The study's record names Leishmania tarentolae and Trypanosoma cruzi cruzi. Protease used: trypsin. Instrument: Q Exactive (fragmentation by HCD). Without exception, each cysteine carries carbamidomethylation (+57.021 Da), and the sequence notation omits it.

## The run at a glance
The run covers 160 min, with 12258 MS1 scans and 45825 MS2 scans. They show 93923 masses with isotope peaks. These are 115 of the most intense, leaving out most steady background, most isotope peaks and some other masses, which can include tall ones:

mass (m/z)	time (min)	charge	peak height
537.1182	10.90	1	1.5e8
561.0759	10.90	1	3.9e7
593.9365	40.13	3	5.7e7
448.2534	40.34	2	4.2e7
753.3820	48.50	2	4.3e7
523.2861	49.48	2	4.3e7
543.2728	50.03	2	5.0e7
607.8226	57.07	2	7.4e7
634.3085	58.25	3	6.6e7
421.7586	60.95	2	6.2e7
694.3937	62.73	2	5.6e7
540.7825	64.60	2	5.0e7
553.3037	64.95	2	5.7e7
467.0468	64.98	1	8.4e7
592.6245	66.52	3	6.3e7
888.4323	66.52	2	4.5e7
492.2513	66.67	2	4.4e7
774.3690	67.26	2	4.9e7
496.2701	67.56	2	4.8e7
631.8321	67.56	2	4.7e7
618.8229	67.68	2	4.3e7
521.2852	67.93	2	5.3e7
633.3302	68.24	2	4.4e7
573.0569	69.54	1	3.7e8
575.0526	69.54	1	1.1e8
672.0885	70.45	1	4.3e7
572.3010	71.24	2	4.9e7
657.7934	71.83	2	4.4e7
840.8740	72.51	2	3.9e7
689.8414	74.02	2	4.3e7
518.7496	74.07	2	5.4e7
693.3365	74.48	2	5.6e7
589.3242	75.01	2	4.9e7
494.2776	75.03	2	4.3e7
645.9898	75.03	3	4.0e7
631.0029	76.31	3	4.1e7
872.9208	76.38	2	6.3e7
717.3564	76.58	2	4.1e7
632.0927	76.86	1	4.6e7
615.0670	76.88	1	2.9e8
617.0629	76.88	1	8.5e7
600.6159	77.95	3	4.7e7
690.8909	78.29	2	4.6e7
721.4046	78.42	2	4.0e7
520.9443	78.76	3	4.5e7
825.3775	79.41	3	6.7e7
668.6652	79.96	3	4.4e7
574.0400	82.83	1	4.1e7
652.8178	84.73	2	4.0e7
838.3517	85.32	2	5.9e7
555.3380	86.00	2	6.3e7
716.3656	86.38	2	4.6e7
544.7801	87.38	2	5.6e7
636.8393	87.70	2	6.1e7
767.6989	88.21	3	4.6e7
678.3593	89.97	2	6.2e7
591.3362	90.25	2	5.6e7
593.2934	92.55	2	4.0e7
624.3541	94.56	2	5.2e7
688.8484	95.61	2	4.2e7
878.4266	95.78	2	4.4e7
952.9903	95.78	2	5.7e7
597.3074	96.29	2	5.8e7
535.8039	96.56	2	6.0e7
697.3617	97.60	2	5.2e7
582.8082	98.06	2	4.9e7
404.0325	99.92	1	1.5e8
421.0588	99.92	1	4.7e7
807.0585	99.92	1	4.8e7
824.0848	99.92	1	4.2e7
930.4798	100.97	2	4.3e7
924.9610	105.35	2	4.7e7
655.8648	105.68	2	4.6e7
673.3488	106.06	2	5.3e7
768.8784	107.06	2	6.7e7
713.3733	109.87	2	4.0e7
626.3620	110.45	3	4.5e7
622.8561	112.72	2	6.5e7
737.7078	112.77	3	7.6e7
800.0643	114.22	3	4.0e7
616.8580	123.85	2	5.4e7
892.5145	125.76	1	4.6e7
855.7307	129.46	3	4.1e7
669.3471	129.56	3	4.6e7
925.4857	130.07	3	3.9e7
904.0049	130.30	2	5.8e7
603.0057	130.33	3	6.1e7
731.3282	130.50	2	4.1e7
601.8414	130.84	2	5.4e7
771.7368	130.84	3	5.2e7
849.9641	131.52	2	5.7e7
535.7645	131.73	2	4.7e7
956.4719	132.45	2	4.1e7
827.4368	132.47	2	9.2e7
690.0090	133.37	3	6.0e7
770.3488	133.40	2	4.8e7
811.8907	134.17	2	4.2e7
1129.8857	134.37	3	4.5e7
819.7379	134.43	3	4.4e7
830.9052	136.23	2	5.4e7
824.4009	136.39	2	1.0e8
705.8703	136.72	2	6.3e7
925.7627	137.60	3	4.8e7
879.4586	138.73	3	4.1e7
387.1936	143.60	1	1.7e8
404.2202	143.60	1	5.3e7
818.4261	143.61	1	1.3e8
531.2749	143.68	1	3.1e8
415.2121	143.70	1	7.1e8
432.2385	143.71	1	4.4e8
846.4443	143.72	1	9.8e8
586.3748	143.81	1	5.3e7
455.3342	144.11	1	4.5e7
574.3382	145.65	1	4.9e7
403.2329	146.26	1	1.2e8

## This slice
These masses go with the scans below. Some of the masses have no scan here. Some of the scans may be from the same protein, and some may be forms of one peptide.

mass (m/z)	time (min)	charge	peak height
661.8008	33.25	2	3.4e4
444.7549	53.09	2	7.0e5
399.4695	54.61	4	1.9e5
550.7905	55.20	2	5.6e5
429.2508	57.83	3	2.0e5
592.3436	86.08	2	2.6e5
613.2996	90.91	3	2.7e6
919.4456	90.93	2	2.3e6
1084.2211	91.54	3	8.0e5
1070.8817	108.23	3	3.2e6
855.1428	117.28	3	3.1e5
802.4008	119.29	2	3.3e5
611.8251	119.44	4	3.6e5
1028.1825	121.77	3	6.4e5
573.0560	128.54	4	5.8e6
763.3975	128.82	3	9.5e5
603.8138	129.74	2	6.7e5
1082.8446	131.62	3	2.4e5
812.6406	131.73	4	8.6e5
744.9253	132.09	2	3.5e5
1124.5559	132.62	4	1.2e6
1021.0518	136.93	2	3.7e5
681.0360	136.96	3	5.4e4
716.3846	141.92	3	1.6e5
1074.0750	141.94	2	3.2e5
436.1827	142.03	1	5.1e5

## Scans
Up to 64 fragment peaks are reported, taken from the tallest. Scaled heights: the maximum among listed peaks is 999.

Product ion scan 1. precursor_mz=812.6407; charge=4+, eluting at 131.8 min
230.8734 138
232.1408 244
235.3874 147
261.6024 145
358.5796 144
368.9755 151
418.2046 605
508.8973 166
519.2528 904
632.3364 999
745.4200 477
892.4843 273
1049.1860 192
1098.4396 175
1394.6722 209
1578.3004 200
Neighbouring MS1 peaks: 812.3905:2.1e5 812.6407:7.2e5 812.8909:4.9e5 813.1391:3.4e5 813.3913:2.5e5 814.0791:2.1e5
Peak assignments:
| m/z | ion |
|---|---|
| 232.1408 | y2 |
| 418.2046 | y4 |
| 519.2528 | y5 |
| 632.3364 | y6 |
| 745.4200 | y7 |
| 892.4843 | y8 |
| 1394.6722 | y13 |
Candidates, best first:
#1 AVSESIMENLEKYDKDPSCSAFIITGEGR isolated at M+1 - highly likely
From: Enoyl-coA hydratase/isomerase-like protein (LtaPh_2924700, A0A640KM12)

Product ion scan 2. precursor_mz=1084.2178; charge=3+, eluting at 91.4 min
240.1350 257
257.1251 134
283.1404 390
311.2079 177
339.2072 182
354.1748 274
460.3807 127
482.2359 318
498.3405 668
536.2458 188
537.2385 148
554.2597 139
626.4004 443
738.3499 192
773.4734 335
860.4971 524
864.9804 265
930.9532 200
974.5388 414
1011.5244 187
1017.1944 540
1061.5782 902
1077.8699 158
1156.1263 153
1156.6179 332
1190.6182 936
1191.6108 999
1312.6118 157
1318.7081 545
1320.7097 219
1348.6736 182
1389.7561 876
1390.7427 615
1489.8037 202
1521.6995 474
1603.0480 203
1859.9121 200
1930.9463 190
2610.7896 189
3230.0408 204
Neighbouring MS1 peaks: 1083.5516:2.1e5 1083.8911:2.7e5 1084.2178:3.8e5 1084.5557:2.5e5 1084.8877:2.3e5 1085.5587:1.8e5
Peak assignments: no ion series assigned
Candidates, best first: no confident match
Several fragments fit a peptide of similar m/z: EAPANAQQQPSRGGEPAAVAKESNSFGAPLLR, charge 3, m/z 1083.55; its peaks: y4 498.3405, b6 554.2597, y6 626.4004, y8 860.4971, y9 974.5388, y10 1061.5782, y11 1190.6182, y12 1318.7081, y13 1389.7561, b15 1521.6995, b20 1930.9463

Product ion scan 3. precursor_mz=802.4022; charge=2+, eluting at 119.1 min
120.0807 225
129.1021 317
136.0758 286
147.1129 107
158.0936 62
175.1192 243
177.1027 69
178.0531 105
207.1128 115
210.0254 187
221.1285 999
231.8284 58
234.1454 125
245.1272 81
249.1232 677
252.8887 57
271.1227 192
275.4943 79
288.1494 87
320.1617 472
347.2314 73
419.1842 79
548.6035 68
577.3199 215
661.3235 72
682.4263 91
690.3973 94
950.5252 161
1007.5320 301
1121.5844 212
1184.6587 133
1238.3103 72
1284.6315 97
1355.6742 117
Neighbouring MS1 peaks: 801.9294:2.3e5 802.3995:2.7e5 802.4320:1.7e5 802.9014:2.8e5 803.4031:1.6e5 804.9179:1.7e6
Peak assignments:
| m/z | ion |
|---|---|
| 147.1129 | y1 |
| 234.1454 | y2 |
| 347.2314 | y3 |
| 577.3199 | y5 |
| 690.3973 | y6 |
| 950.5252 | y8 |
| 1007.5320 | y9 |
| 1121.5844 | y10 |
| 1284.6315 | y11 |
| 1355.6742 | y12 |
| 249.1232 | b2 |
| 320.1617 | b3 |
| 129.1021 | y1-H2O |
| 221.1285 | a2 |
| 120.0807 | immonium F |
| 136.0758 | immonium Y |
Candidates, best first:
#1 TFAYNGPYITELSK - almost certain
From: Uncharacterized protein (LtaPh_1310700, A0A640KGW1)

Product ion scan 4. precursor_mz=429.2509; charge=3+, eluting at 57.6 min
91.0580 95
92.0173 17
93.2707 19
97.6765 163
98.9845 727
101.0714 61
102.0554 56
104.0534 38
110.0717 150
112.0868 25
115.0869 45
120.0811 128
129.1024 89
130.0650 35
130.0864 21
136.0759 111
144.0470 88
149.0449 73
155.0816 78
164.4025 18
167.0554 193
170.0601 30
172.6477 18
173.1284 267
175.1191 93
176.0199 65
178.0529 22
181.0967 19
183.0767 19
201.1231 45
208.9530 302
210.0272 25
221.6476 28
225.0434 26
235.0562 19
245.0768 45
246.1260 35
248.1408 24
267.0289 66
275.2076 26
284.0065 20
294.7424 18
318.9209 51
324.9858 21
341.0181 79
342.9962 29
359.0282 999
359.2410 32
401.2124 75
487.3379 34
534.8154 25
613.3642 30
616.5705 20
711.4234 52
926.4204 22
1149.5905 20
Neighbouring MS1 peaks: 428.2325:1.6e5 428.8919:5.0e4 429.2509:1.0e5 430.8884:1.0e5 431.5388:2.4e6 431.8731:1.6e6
Peak assignments:
| m/z | ion |
|---|---|
| 175.1191 | y1 |
| 359.2410 | y3 |
| 487.3379 | y4 |
| 711.4234 | y6 |
| 201.1231 | b2 |
| 173.1284 | a2 |
| 101.0714 | immonium Q |
| 110.0717 | immonium H |
| 112.0868 | immonium R-NH3 |
| 120.0811 | immonium F |
Candidates, best first:
#1 SLQFVSHKLAR - almost certain
From: Uncharacterized protein (LtaPh_1310700, A0A640KGW1)

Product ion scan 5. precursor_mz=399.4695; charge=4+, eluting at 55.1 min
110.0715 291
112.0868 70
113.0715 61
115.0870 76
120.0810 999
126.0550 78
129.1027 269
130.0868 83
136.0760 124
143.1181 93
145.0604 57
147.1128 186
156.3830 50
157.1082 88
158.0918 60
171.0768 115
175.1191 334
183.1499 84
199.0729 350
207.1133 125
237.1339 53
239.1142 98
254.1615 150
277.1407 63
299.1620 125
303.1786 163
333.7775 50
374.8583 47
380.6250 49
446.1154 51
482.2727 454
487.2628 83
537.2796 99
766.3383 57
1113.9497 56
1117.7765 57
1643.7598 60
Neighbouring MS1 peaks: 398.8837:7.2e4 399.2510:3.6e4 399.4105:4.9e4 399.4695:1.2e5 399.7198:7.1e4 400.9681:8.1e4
Peak assignments:
| m/z | ion |
|---|---|
| 175.1191 | y1 |
| 303.1786 | y2 |
| 487.2628 | y4 |
| 254.1615 | b2 |
| 482.2727 | b4 |
| 157.1082 | y1-H2O |
| 158.0918 | y1-NH3 |
| 237.1339 | b2-NH3 |
| 110.0715 | immonium H |
| 112.0868 | immonium R-NH3 |
| 120.0810 | immonium F |
Candidates, best first:
#1 RPIDVSFHRPSQR - highly likely
From: Uncharacterized protein (LtaPh_1310700, A0A640KGW1)

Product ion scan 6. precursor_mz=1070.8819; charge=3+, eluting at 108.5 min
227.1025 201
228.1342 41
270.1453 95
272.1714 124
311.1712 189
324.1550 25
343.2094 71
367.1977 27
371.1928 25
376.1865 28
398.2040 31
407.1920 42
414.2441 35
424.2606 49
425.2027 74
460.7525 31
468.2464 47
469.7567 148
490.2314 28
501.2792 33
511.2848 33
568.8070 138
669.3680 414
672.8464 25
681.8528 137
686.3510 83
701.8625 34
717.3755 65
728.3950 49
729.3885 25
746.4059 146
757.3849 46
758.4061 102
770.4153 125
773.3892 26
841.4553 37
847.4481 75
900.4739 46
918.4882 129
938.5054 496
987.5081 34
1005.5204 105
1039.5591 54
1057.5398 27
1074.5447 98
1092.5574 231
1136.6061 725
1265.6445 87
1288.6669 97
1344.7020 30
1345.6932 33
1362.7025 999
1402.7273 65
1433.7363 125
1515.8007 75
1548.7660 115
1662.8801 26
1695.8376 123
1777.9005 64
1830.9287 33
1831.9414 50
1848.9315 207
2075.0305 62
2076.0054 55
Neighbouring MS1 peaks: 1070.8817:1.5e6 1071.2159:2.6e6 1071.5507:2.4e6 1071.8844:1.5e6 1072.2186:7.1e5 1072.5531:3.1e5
Peak assignments:
| m/z | ion |
|---|---|
| 272.1714 | y2 |
| 343.2094 | y3 |
| 414.2441 | y4 |
| 501.2792 | y5 |
| 669.3680 | y7 |
| 770.4153 | y8 |
| 841.4553 | y9 |
| 938.5054 | y10 |
| 469.7567 | y10(2+) |
| 1039.5591 | y11 |
| 1136.6061 | y12 |
| 568.8070 | y12(2+) |
| 1265.6445 | y13 |
| 1362.7025 | y14 |
| 681.8528 | y14(2+) |
| 1433.7363 | y15 |
| 717.3755 | y15(2+) |
| 1548.7660 | y16 |
| 1695.8376 | y17 |
| 746.4059 | b7 |
| 847.4481 | b8 |
| 918.4882 | b9 |
| 1005.5204 | b10 |
| 1092.5574 | b11 |
| 1288.6669 | b13 |
| 1402.7273 | b14 |
| 701.8625 | b14(2+) |
| 1515.8007 | b15 |
| 758.4061 | b15(2+) |
| 1662.8801 | b16 |
| 1777.9005 | b17 |
| 1848.9315 | b18 |
| 2075.0305 | b20 |
| 460.7525 | y10-H2O(2+) |
| 1344.7020 | y14-H2O |
| 672.8464 | y14-H2O(2+) |
| 728.3950 | b7-H2O |
| 900.4739 | b9-H2O |
| 987.5081 | b10-H2O |
| 1074.5447 | b11-H2O |
| 1830.9287 | b18-H2O |
| 227.1025 | int(PE) |
| 228.1342 | int(NI) |
| 270.1453 | int(TPA) |
| 311.1712 | int(PVN) |
| 324.1550 | int(PEP) |
| 367.1977 | int(PTPA) |
| 371.1928 | int(SSPV) |
| 376.1865 | int(IFD) |
| 398.2040 | int(SPVN) |
| 425.2027 | int(PEPT) |
| 468.2464 | int(PTPAT) |
| 490.2314 | int(NIFD) |
| 686.3510 | int(PVNIFD) |
| 1831.9414 | b18-H2O iso1 |
Candidates, best first:
#1 KTQTSTVTASSPVNIFDAPEPTPATPASAAPR - almost certain
From: Uncharacterized protein (LtaPh_1310700, A0A640KGW1)

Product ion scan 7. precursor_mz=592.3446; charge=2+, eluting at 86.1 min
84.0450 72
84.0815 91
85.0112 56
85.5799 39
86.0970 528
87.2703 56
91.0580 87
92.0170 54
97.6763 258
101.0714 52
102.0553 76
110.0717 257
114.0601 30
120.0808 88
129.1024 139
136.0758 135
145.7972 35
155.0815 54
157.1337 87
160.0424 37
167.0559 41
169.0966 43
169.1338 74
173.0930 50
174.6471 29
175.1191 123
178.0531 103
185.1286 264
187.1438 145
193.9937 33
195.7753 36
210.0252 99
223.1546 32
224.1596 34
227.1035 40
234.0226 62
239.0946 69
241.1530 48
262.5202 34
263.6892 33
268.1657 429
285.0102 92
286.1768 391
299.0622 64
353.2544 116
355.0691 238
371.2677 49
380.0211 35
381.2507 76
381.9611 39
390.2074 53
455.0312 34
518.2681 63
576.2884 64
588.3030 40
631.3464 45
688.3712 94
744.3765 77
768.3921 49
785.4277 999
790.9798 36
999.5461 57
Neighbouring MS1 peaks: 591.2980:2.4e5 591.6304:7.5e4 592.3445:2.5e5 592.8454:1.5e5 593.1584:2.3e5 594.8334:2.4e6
Peak assignments:
| m/z | ion |
|---|---|
| 175.1191 | y1 |
| 518.2681 | y5 |
| 631.3464 | y6 |
| 688.3712 | y7 |
| 785.4277 | y8 |
| 185.1286 | b2 |
| 286.1768 | b3 |
| 768.3921 | y8-NH3 |
| 268.1657 | b3-H2O |
| 381.2507 | b4-H2O |
| 157.1337 | a2 |
| 155.0815 | int(PG) |
| 173.0930 | int(AT) |
| 84.0450 | immonium Q-NH3 |
| 86.0970 | immonium L/I |
| 101.0714 | immonium Q |
Candidates, best first:
#1 LATIPGLGGTQR - almost certain
From: Enoyl-coA hydratase/isomerase-like protein (LtaPh_2924700, A0A640KM12)

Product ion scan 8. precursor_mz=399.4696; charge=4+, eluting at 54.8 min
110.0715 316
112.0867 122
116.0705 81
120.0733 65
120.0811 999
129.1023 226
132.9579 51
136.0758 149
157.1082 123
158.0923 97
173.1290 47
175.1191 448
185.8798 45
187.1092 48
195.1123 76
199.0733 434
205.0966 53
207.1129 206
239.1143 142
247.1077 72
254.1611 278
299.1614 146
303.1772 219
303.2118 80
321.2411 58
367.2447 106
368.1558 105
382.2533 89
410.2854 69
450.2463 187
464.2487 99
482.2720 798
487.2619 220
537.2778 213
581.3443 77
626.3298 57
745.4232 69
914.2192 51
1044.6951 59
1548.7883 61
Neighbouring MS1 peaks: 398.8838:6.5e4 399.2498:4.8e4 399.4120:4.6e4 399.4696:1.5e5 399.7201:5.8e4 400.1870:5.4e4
The same precursor as scan 5 and at about the same time. Shared peaks include scan 5's b2, b4, y1, y2 and y4.
Peak assignments:
| m/z | ion |
|---|---|
| 175.1191 | y1 |
| 303.1772 | y2 |
| 487.2619 | y4 |
| 464.2487 | y7(2+) |
| 254.1611 | b2 |
| 367.2447 | b3 |
| 482.2720 | b4 |
| 581.3443 | b5 |
| 157.1082 | y1-H2O |
| 158.0923 | y1-NH3 |
| 187.1092 | int(VS) |
| 110.0715 | immonium H |
| 112.0867 | immonium R-NH3 |
| 120.0811 | immonium F |
Candidates, best first:
#1 RPIDVSFHRPSQR - almost certain
From: Uncharacterized protein (LtaPh_1310700, A0A640KGW1)

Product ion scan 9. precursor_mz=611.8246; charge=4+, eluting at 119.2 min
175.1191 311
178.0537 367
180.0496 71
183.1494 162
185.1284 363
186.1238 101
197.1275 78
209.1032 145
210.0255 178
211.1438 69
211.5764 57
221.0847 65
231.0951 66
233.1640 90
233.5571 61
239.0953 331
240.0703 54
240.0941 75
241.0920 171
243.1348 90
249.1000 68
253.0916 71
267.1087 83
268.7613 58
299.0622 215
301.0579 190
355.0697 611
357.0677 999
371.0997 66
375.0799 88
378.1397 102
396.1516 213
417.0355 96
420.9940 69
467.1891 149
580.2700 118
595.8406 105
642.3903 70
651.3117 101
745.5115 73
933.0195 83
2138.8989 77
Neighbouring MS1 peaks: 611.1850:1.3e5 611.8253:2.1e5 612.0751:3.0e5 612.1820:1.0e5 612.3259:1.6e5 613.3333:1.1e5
Peak assignments:
| m/z | ion |
|---|---|
| 175.1191 | y1 |
| 595.8406 | y9(2+) |
| 933.0195 | y16(2+) |
| 185.1284 | b2 |
| 580.2700 | b5 |
| 651.3117 | b6 |
Candidates, best first:
#1 ALEEHAVFGKGDPLYLEMLRR - highly likely
From: Uncharacterized protein (LtaPh_1310700, A0A640KGW1)

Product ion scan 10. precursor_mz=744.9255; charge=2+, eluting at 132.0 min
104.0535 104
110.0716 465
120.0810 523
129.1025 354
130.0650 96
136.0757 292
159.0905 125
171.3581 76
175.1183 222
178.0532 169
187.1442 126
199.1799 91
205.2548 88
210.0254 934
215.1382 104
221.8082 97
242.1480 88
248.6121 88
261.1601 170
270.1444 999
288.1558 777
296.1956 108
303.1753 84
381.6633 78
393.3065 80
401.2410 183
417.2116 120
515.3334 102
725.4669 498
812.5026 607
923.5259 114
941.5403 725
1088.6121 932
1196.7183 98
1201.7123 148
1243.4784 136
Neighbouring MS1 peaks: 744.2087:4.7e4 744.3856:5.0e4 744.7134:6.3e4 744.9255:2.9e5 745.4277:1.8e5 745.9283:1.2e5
Peak assignments:
| m/z | ion |
|---|---|
| 175.1183 | y1 |
| 303.1753 | y2 |
| 515.3334 | y4 |
| 725.4669 | y6 |
| 812.5026 | y7 |
| 941.5403 | y8 |
| 1088.6121 | y9 |
| 1201.7123 | y10 |
| 288.1558 | b3 |
| 401.2410 | b4 |
| 923.5259 | y8-H2O |
| 270.1444 | b3-H2O |
| 261.1601 | int(LF) |
| 120.0810 | immonium F |
Candidates, best first:
#1 SSILFESPLLVQR - almost certain
From: Uncharacterized protein (LtaPh_0609800, A0A640K9A4)

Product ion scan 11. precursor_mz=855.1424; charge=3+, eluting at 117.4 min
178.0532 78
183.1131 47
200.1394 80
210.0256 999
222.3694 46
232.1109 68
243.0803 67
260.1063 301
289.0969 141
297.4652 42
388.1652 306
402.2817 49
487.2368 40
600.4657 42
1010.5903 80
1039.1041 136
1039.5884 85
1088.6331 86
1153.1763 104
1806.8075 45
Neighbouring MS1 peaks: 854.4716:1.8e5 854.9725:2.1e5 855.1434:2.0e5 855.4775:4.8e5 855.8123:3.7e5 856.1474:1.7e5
Peak assignments:
| m/z | ion |
|---|---|
| 1010.5903 | y18(2+) |
| 1039.1041 | y19(2+) |
| 1088.6331 | y20(2+) |
| 260.1063 | b2 |
| 388.1652 | b3 |
| 487.2368 | b4 |
| 232.1109 | a2 |
Candidates, best first:
#1 VCQVGPVVTLTINRPTQLNALNR - about even
From: Enoyl-coA hydratase/isomerase-like protein (LtaPh_2924700, A0A640KM12), if the peptide is right

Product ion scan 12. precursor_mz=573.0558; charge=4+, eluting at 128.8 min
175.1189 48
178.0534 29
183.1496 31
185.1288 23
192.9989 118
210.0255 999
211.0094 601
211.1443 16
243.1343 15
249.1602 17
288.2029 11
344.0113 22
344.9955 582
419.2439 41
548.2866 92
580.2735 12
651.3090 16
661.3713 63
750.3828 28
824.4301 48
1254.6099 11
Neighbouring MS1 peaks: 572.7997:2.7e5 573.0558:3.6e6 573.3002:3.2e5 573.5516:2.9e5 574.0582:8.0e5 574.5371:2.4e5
Peak assignments:
| m/z | ion |
|---|---|
| 175.1189 | y1 |
| 288.2029 | y2 |
| 419.2439 | y3 |
| 548.2866 | y4 |
| 661.3713 | y5 |
| 824.4301 | y6 |
| 185.1288 | b2 |
| 580.2735 | b5 |
| 651.3090 | b6 |
| 750.3828 | b7 |
| 1254.6099 | b12 |
Candidates, best first:
#1 ALEEHAVFGKGDPLYLEMLR isolated at M+1 - highly likely
From: Uncharacterized protein (LtaPh_1310700, A0A640KGW1)

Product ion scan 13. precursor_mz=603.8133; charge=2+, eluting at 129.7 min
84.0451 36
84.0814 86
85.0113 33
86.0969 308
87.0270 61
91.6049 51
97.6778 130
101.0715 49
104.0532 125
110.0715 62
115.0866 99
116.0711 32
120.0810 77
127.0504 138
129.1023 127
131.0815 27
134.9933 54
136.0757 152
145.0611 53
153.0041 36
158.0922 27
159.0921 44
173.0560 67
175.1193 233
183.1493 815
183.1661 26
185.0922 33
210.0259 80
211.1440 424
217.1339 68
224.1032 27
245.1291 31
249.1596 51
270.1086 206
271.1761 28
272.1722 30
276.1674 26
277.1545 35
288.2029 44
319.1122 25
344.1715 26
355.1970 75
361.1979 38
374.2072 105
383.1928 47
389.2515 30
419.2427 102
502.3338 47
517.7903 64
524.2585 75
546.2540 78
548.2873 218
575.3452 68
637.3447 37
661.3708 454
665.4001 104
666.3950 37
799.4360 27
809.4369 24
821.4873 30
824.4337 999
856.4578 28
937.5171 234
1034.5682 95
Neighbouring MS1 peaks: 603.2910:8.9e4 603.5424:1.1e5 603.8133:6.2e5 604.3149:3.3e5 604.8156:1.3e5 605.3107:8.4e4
Peak assignments:
| m/z | ion |
|---|---|
| 175.1193 | y1 |
| 288.2029 | y2 |
| 419.2427 | y3 |
| 548.2873 | y4 |
| 661.3708 | y5 |
| 824.4337 | y6 |
| 937.5171 | y7 |
| 1034.5682 | y8 |
| 517.7903 | y8(2+) |
| 173.0560 | b2 |
| 270.1086 | b3 |
| 383.1928 | b4 |
| 546.2540 | b5 |
| 158.0922 | y1-NH3 |
| 271.1761 | y2-NH3 |
| 145.0611 | a2 |
| 355.1970 | a4 |
| 183.1493 | int(PL-CO) |
| 211.1440 | int(PL) |
| 249.1596 | int(LY-CO) |
| 277.1545 | int(LY) |
| 374.2072 | int(PLY) |
| 84.0451 | immonium E-H2O |
| 86.0969 | immonium L/I |
| 104.0532 | immonium M |
| 136.0757 | immonium Y |
Candidates, best first:
#1 GDPLYLEMLR - almost certain
From: Uncharacterized protein (LtaPh_1310700, A0A640KGW1)

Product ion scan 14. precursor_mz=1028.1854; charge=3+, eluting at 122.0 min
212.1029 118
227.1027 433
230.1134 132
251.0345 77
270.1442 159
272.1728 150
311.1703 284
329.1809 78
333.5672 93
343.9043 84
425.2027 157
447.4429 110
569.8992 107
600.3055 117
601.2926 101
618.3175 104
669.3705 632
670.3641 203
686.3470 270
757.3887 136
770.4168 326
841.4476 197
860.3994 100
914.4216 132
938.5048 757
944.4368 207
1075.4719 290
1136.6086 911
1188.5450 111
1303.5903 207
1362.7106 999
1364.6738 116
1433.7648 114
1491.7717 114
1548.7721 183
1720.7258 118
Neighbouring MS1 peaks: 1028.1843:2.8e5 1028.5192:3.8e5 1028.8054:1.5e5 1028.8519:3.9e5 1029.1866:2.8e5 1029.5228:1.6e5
Compared with scan 6, the neutral mass is about 128.09 Da lighter. The peaks in common include scan 6's y7, y8, y9, y10, y12, y14, y15 and y16. Moved by the same mass: scan 6's b7 to 618.3175 (b6 here).
Peak assignments:
| m/z | ion |
|---|---|
| 272.1728 | y2 |
| 669.3705 | y7 |
| 770.4168 | y8 |
| 841.4476 | y9 |
| 938.5048 | y10 |
| 1136.6086 | y12 |
| 1362.7106 | y14 |
| 1433.7648 | y15 |
| 1548.7721 | y16 |
| 230.1134 | b2 |
| 618.3175 | b6 |
| 212.1029 | b2-H2O |
| 600.3055 | b6-H2O |
| 601.2926 | b6-NH3 |
| 860.3994 | b9-NH3 |
| 227.1027 | int(PE) |
| 270.1442 | int(TPA) |
| 311.1703 | int(PVN) |
| 425.2027 | int(PEPT) |
Candidates, best first:
#1 TQTSTVTASSPVNIFDAPEPTPATPASAAPR - highly likely
From: Uncharacterized protein (LtaPh_1310700, A0A640KGW1)

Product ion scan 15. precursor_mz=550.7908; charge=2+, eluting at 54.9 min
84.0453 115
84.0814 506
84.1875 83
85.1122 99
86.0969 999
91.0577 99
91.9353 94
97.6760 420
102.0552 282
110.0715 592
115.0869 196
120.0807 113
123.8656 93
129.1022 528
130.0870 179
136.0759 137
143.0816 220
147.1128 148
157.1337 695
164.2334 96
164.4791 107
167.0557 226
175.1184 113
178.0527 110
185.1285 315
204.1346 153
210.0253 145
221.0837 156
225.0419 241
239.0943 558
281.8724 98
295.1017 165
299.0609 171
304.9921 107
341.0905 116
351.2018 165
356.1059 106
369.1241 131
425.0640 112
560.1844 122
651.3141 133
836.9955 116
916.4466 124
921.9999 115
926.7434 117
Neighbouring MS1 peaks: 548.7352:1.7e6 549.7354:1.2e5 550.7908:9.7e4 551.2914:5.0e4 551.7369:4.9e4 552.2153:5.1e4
Peak assignments:
| m/z | ion |
|---|---|
| 147.1128 | y1 |
| 204.1346 | y2 |
| 351.2018 | y3 |
| 916.4466 | y8 |
| 185.1285 | b2 |
| 651.3141 | b6 |
| 129.1022 | y1-H2O |
| 130.0870 | y1-NH3 |
| 157.1337 | a2 |
| 84.0453 | immonium E-H2O |
| 84.0814 | immonium K-NH3 |
| 86.0969 | immonium L/I |
| 102.0552 | immonium E |
| 110.0715 | immonium H |
| 120.0807 | immonium F |
Candidates, best first:
#1 ALEEHAVFGK - almost certain
From: Uncharacterized protein (LtaPh_1310700, A0A640KGW1)

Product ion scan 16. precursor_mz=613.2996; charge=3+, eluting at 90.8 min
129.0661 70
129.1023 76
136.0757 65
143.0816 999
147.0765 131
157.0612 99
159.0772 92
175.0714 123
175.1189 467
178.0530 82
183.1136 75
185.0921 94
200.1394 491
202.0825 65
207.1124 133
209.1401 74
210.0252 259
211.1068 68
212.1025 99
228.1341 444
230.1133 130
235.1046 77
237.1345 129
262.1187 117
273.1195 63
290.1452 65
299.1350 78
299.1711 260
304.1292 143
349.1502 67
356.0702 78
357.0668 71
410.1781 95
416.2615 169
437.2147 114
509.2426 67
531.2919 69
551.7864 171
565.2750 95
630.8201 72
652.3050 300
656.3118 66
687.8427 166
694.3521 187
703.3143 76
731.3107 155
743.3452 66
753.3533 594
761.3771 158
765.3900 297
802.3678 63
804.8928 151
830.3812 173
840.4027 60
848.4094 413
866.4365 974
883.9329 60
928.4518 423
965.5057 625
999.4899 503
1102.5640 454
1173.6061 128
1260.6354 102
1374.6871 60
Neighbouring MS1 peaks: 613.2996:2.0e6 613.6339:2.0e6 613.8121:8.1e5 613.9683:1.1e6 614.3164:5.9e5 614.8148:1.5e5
Peak assignments:
| m/z | ion |
|---|---|
| 175.1189 | y1 |
| 290.1452 | y2 |
| 437.2147 | y3 |
| 565.2750 | y4 |
| 652.3050 | y5 |
| 753.3533 | y6 |
| 866.4365 | y7 |
| 965.5057 | y8 |
| 1102.5640 | y9 |
| 551.7864 | y9(2+) |
| 1173.6061 | y10 |
| 1260.6354 | y11 |
| 630.8201 | y11(2+) |
| 1374.6871 | y12 |
| 687.8427 | y12(2+) |
| 761.3771 | y13(2+) |
| 804.8928 | y14(2+) |
| 848.4094 | y15(2+) |
| 883.9329 | y16(2+) |
| 143.0816 | b2 |
| 230.1133 | b3 |
| 273.1195 | y2-NH3 |
| 212.1025 | b3-H2O |
| 299.1350 | b4-H2O |
| 147.0765 | int(SS-CO) |
| 157.0612 | int(SS-H2O) |
| 159.0772 | int(AS) |
| 175.0714 | int(SS) |
| 202.0825 | int(NS) |
| 209.1401 | int(HV-CO) |
| 237.1345 | int(HV) |
| 262.1187 | int(FN) |
| 349.1502 | int(SFN) |
| 410.1781 | int(NSAH) |
Candidates, best first:
#1 AASSFNSAHVLTSQFDR - almost certain
From: Uncharacterized protein (LtaPh_1310700, A0A640KGW1)

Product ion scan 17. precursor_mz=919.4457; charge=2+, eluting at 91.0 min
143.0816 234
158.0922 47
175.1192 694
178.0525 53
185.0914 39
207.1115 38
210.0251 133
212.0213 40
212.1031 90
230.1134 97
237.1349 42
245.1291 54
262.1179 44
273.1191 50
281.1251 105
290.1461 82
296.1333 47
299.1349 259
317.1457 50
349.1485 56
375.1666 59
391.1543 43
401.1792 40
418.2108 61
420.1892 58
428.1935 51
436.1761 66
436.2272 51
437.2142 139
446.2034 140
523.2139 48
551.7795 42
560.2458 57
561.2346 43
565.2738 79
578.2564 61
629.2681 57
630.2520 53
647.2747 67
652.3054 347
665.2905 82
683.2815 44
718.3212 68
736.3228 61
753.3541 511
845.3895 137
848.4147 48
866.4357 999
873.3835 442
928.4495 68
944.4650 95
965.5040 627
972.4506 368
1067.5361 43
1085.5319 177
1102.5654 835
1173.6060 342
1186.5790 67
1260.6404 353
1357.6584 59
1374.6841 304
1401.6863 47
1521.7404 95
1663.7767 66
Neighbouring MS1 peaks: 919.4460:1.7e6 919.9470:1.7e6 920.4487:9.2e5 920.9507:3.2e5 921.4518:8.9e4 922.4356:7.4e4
Same neutral mass as scan 16, at another charge and at about the same time. Shared peaks include scan 16's y7, y8, y9, y9(2+), y10, y11, y12 and y15(2+).
Peak assignments:
| m/z | ion |
|---|---|
| 175.1192 | y1 |
| 290.1461 | y2 |
| 437.2142 | y3 |
| 565.2738 | y4 |
| 652.3054 | y5 |
| 753.3541 | y6 |
| 866.4357 | y7 |
| 965.5040 | y8 |
| 1102.5654 | y9 |
| 551.7795 | y9(2+) |
| 1173.6060 | y10 |
| 1260.6404 | y11 |
| 1374.6841 | y12 |
| 1521.7404 | y13 |
| 848.4147 | y15(2+) |
| 143.0816 | b2 |
| 230.1134 | b3 |
| 317.1457 | b4 |
| 578.2564 | b6 |
| 665.2905 | b7 |
| 736.3228 | b8 |
| 873.3835 | b9 |
| 972.4506 | b10 |
| 1085.5319 | b11 |
| 1186.5790 | b12 |
| 1401.6863 | b14 |
| 1663.7767 | b16 |
| 158.0922 | y1-NH3 |
| 273.1191 | y2-NH3 |
| 420.1892 | y3-NH3 |
| 1357.6584 | y12-NH3 |
| 212.1031 | b3-H2O |
| 299.1349 | b4-H2O |
| 446.2034 | b5-H2O |
| 560.2458 | b6-H2O |
| 561.2346 | b6-NH3 |
| 647.2747 | b7-H2O |
| 718.3212 | b8-H2O |
| 428.1935 | b9-H2O(2+) |
| 1067.5361 | b11-H2O |
| 845.3895 | a9 |
| 944.4650 | a10 |
| 237.1349 | int(HV) |
| 262.1179 | int(FN) |
| 296.1333 | int(SAH) |
| 349.1485 | int(SFN) |
Candidates, best first:
#1 AASSFNSAHVLTSQFDR - almost certain
From: Uncharacterized protein (LtaPh_1310700, A0A640KGW1)

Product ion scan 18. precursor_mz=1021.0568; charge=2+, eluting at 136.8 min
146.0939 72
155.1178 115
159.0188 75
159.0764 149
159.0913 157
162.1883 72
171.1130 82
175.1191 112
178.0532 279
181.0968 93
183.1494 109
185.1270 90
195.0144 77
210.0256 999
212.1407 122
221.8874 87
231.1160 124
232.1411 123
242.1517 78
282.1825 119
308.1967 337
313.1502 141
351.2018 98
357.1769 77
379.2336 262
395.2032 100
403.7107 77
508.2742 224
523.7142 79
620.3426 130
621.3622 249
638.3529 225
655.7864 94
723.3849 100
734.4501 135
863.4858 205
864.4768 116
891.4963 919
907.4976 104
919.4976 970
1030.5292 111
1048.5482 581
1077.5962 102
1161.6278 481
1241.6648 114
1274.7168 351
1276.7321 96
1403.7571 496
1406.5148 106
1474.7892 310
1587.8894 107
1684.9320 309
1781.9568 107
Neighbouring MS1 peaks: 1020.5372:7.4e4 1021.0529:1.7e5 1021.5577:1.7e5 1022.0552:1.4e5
Peak assignments:
| m/z | ion |
|---|---|
| 175.1191 | y1 |
| 232.1411 | y2 |
| 395.2032 | y3 |
| 723.3849 | y6 |
| 919.4976 | y8 |
| 1048.5482 | y9 |
| 1161.6278 | y10 |
| 1274.7168 | y11 |
| 1403.7571 | y12 |
| 1474.7892 | y13 |
| 1587.8894 | y14 |
| 1684.9320 | y15 |
| 1781.9568 | y16 |
| 891.4963 | y16(2+) |
| 159.0764 | b2 |
| 357.1769 | b4 |
| 638.3529 | b7 |
| 1030.5292 | y9-H2O |
| 620.3426 | b7-H2O |
| 185.1270 | int(LA) |
| 282.1825 | int(PLA) |
| 308.1967 | int(PPL) |
| 379.2336 | int(PPLA) |
| 508.2742 | int(PPLAE) |
| 621.3622 | int(PPLAEL) |
Candidates, best first:
#1 SATPPLAELLEPVQTVYGR - almost certain
From: Uncharacterized protein (LtaPh_0609800, A0A640K9A4)

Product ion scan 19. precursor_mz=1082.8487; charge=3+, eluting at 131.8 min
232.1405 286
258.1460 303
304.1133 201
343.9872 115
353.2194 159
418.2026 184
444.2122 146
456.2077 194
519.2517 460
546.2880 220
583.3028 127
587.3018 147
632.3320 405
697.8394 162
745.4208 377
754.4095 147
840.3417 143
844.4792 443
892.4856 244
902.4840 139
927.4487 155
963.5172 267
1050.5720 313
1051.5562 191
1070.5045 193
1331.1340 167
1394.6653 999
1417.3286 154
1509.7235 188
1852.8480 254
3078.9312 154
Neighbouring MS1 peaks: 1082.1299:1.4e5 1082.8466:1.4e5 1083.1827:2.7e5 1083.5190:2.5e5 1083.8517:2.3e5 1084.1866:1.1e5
Peak assignments:
| m/z | ion |
|---|---|
| 232.1405 | y2 |
| 418.2026 | y4 |
| 519.2517 | y5 |
| 632.3320 | y6 |
| 745.4208 | y7 |
| 892.4856 | y8 |
| 963.5172 | y9 |
| 1050.5720 | y10 |
| 1394.6653 | y13 |
| 697.8394 | y13(2+) |
| 1509.7235 | y14 |
| 258.1460 | b3 |
| 587.3018 | b6 |
| 1852.8480 | b16 |
| 456.2077 | b5-H2O |
| 304.1133 | int(SES) |
Candidates, best first:
#1 AVSESIMENLEKYDKDPSCSAFIITGEGR - highly likely
From: Enoyl-coA hydratase/isomerase-like protein (LtaPh_2924700, A0A640KM12)

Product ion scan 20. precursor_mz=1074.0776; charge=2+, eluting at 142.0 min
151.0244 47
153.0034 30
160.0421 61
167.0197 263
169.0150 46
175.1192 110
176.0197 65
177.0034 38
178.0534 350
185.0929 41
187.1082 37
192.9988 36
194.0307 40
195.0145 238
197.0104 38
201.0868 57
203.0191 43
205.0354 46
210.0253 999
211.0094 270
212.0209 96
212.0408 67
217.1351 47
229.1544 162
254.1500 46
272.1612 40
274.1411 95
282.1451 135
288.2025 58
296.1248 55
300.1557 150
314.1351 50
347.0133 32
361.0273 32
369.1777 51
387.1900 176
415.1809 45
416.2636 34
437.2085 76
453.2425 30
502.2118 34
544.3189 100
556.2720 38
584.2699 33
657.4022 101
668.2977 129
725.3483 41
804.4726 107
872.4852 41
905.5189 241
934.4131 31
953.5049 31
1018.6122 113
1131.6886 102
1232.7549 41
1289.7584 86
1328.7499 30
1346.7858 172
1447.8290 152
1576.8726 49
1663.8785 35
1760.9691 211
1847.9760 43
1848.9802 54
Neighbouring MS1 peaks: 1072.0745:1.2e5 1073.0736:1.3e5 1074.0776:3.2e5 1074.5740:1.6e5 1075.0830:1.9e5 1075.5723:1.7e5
Peak assignments:
| m/z | ion |
|---|---|
| 175.1192 | y1 |
| 288.2025 | y2 |
| 416.2636 | y3 |
| 544.3189 | y4 |
| 657.4022 | y5 |
| 804.4726 | y6 |
| 905.5189 | y7 |
| 1018.6122 | y8 |
| 1131.6886 | y9 |
| 1232.7549 | y10 |
| 1289.7584 | y11 |
| 1346.7858 | y12 |
| 1447.8290 | y13 |
| 1576.8726 | y14 |
| 1663.8785 | y15 |
| 1760.9691 | y16 |
| 1847.9760 | y17 |
| 201.0868 | b2 |
| 300.1557 | b3 |
| 387.1900 | b4 |
| 1328.7499 | y12-H2O |
| 282.1451 | b3-H2O |
| 369.1777 | b4-H2O |
| 272.1612 | a3 |
| 274.1411 | int(SVS) |
| 296.1248 | int(PSE-H2O) |
| 314.1351 | int(PSE) |
| 415.1809 | int(PSET) |
| 1848.9802 | y17 iso1 |
Candidates, best first:
#1 [Acetyl]-ASVSPSETGGTLITFLQQLR - highly likely
From: Small nuclear ribonucleoprotein, putative (LtaPh_2210200, A0A640KHR4)

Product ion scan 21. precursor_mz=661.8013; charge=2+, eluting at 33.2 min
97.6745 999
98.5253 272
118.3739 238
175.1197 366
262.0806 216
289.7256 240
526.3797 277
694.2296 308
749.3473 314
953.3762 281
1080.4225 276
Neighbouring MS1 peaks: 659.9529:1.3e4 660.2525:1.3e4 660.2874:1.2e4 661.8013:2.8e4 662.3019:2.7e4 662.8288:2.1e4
Peak assignments:
| m/z | ion |
|---|---|
| 175.1197 | y1 |
| 749.3473 | y6 |
| 262.0806 | b2 |
Candidates, best first:
#1 CTQALQASCQR - highly likely
From: Uncharacterized protein (LtaPh_0609800, A0A640K9A4)

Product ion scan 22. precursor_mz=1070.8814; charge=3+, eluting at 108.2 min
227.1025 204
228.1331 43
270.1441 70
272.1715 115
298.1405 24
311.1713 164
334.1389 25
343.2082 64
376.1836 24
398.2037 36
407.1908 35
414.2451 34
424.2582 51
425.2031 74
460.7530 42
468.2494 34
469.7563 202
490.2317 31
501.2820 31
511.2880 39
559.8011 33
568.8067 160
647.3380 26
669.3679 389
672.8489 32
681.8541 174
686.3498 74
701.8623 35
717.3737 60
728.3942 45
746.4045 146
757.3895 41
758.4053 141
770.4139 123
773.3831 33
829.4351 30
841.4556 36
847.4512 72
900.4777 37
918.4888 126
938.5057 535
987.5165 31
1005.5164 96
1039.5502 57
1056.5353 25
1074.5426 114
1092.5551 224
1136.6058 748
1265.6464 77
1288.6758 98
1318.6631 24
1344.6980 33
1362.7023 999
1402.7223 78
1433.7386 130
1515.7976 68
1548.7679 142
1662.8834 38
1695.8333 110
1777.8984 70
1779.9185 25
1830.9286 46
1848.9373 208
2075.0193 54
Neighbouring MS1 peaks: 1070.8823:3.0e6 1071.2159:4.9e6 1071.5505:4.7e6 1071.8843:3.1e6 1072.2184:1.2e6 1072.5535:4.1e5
The same precursor as scan 6 and at about the same time. Recurring here: scan 6's y12(2+), y13, y14, y14(2+), y15, y15(2+), y16 and y17.
Peak assignments:
| m/z | ion |
|---|---|
| 272.1715 | y2 |
| 343.2082 | y3 |
| 414.2451 | y4 |
| 501.2820 | y5 |
| 669.3679 | y7 |
| 770.4139 | y8 |
| 841.4556 | y9 |
| 938.5057 | y10 |
| 469.7563 | y10(2+) |
| 1039.5502 | y11 |
| 1136.6058 | y12 |
| 568.8067 | y12(2+) |
| 1265.6464 | y13 |
| 1362.7023 | y14 |
| 681.8541 | y14(2+) |
| 1433.7386 | y15 |
| 717.3737 | y15(2+) |
| 1548.7679 | y16 |
| 1695.8333 | y17 |
| 647.3380 | b6 |
| 746.4045 | b7 |
| 847.4512 | b8 |
| 918.4888 | b9 |
| 1005.5164 | b10 |
| 1092.5551 | b11 |
| 1288.6758 | b13 |
| 1402.7223 | b14 |
| 701.8623 | b14(2+) |
| 1515.7976 | b15 |
| 758.4053 | b15(2+) |
| 1662.8834 | b16 |
| 1777.8984 | b17 |
| 1848.9373 | b18 |
| 2075.0193 | b20 |
| 460.7530 | y10-H2O(2+) |
| 559.8011 | y12-H2O(2+) |
| 1344.6980 | y14-H2O |
| 672.8489 | y14-H2O(2+) |
| 728.3942 | b7-H2O |
| 829.4351 | b8-H2O |
| 900.4777 | b9-H2O |
| 987.5165 | b10-H2O |
| 1074.5426 | b11-H2O |
| 1830.9286 | b18-H2O |
| 227.1025 | int(PE) |
| 228.1331 | int(NI) |
| 270.1441 | int(TPA) |
| 298.1405 | int(APE) |
| 311.1713 | int(PVN) |
| 334.1389 | int(FDA) |
| 376.1836 | int(IFD) |
| 398.2037 | int(SPVN) |
| 424.2582 | int(PVNI) |
| 425.2031 | int(PEPT) |
| 490.2317 | int(NIFD) |
| 686.3498 | int(PVNIFD) |
Candidates, best first:
#1 KTQTSTVTASSPVNIFDAPEPTPATPASAAPR - almost certain
From: Uncharacterized protein (LtaPh_1310700, A0A640KGW1)

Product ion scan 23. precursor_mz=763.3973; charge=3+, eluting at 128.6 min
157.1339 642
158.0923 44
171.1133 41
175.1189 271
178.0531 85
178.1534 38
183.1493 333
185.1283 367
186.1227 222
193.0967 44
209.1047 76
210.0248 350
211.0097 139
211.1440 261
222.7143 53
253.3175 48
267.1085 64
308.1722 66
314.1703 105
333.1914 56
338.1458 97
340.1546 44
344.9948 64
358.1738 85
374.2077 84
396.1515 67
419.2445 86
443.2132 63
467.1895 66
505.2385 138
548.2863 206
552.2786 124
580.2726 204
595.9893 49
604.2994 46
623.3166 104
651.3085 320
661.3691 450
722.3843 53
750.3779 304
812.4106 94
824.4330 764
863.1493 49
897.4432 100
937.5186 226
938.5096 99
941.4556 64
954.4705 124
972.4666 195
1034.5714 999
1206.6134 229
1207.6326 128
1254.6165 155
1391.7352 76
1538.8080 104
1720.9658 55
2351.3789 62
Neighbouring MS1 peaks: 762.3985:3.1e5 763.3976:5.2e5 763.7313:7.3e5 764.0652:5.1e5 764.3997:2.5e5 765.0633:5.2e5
Relative to scan 9, this peptide measures about 156.10 Da lighter. The peaks in common include scan 9's b2, b5, b6 and y1.
Peak assignments:
| m/z | ion |
|---|---|
| 175.1189 | y1 |
| 419.2445 | y3 |
| 548.2863 | y4 |
| 661.3691 | y5 |
| 824.4330 | y6 |
| 937.5186 | y7 |
| 1034.5714 | y8 |
| 1206.6134 | y10 |
| 1391.7352 | y12 |
| 1538.8080 | y13 |
| 185.1283 | b2 |
| 314.1703 | b3 |
| 443.2132 | b4 |
| 580.2726 | b5 |
| 651.3085 | b6 |
| 750.3779 | b7 |
| 897.4432 | b8 |
| 954.4705 | b9 |
| 1254.6165 | b12 |
| 158.0923 | y1-NH3 |
| 157.1339 | a2 |
| 552.2786 | a5 |
| 623.3166 | a6 |
| 722.3843 | a7 |
| 171.1133 | int(AV) |
| 183.1493 | int(PL-CO) |
| 186.1227 | int(GK) |
| 209.1047 | int(HA) |
| 211.1440 | int(PL) |
| 267.1085 | int(EH) |
| 308.1722 | int(HAV) |
| 333.1914 | int(FGK) |
| 338.1458 | int(EHA) |
| 358.1738 | int(GKGD) |
| 374.2077 | int(PLY) |
| 396.1515 | int(EEH) |
| 467.1895 | int(EEHA) |
Candidates, best first:
#1 ALEEHAVFGKGDPLYLEMLR - almost certain
From: Uncharacterized protein (LtaPh_1310700, A0A640KGW1)

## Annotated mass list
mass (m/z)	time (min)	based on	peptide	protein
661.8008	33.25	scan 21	CTQALQASCQR	Uncharacterized protein (A0A640K9A4)
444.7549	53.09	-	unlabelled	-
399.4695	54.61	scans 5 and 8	RPIDVSFHRPSQR	Uncharacterized protein (A0A640KGW1)
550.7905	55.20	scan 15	ALEEHAVFGK	Uncharacterized protein (A0A640KGW1)
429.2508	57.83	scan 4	SLQFVSHKLAR	Uncharacterized protein (A0A640KGW1)
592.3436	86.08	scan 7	LATIPGLGGTQR	Enoyl-coA hydratase/isomerase-like protein (A0A640KM12)
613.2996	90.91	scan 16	AASSFNSAHVLTSQFDR	Uncharacterized protein (A0A640KGW1)
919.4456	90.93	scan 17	AASSFNSAHVLTSQFDR	Uncharacterized protein (A0A640KGW1)
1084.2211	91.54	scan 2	unlabelled	-
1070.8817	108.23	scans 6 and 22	KTQTSTVTASSPVNIFDAPEPTPATPASAAPR	Uncharacterized protein (A0A640KGW1)
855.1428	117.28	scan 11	VCQVGPVVTLTINRPTQLNALNR (uncertain)	Enoyl-coA hydratase/isomerase-like protein (A0A640KM12), if the peptide is right
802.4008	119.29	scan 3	TFAYNGPYITELSK	Uncharacterized protein (A0A640KGW1)
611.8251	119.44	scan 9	ALEEHAVFGKGDPLYLEMLRR	Uncharacterized protein (A0A640KGW1)
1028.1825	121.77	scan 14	TQTSTVTASSPVNIFDAPEPTPATPASAAPR	Uncharacterized protein (A0A640KGW1)
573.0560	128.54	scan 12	ALEEHAVFGKGDPLYLEMLR isolated at M+1	Uncharacterized protein (A0A640KGW1)
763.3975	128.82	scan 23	ALEEHAVFGKGDPLYLEMLR	Uncharacterized protein (A0A640KGW1)
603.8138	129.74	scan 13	GDPLYLEMLR	Uncharacterized protein (A0A640KGW1)
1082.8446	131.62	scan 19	AVSESIMENLEKYDKDPSCSAFIITGEGR	Enoyl-coA hydratase/isomerase-like protein (A0A640KM12)
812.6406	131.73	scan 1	AVSESIMENLEKYDKDPSCSAFIITGEGR isolated at M+1	Enoyl-coA hydratase/isomerase-like protein (A0A640KM12)
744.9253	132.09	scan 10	SSILFESPLLVQR	Uncharacterized protein (A0A640K9A4)
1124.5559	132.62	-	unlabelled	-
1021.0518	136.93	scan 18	SATPPLAELLEPVQTVYGR	Uncharacterized protein (A0A640K9A4)
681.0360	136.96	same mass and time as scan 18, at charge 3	SATPPLAELLEPVQTVYGR	Uncharacterized protein (A0A640K9A4)
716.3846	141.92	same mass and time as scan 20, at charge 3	[Acetyl]-ASVSPSETGGTLITFLQQLR	Small nuclear ribonucleoprotein, putative (A0A640KHR4)
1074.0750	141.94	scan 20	[Acetyl]-ASVSPSETGGTLITFLQQLR	Small nuclear ribonucleoprotein, putative (A0A640KHR4)
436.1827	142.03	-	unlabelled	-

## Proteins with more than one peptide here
- Scans 1, 7 and 19: 2 peptides of Enoyl-coA hydratase/isomerase-like protein (LtaPh_2924700, A0A640KM12). These scans cover residues 41-69 and 144-155 of its 267 residues. Scan 11 may belong here too.
- Scans 3, 4, 5, 6, 8, 9, 12, 13, 14, 15, 16, 17, 22 and 23: 10 peptides of Uncharacterized protein (LtaPh_1310700, A0A640KGW1). These scans cover residues 441-485, 494-542 and 549-562 of its 616 residues.
- Scans 10, 18 and 21: 3 peptides of Uncharacterized protein (LtaPh_0609800, A0A640K9A4). These scans cover residues 74-84, 169-187 and 199-211 of its 494 residues.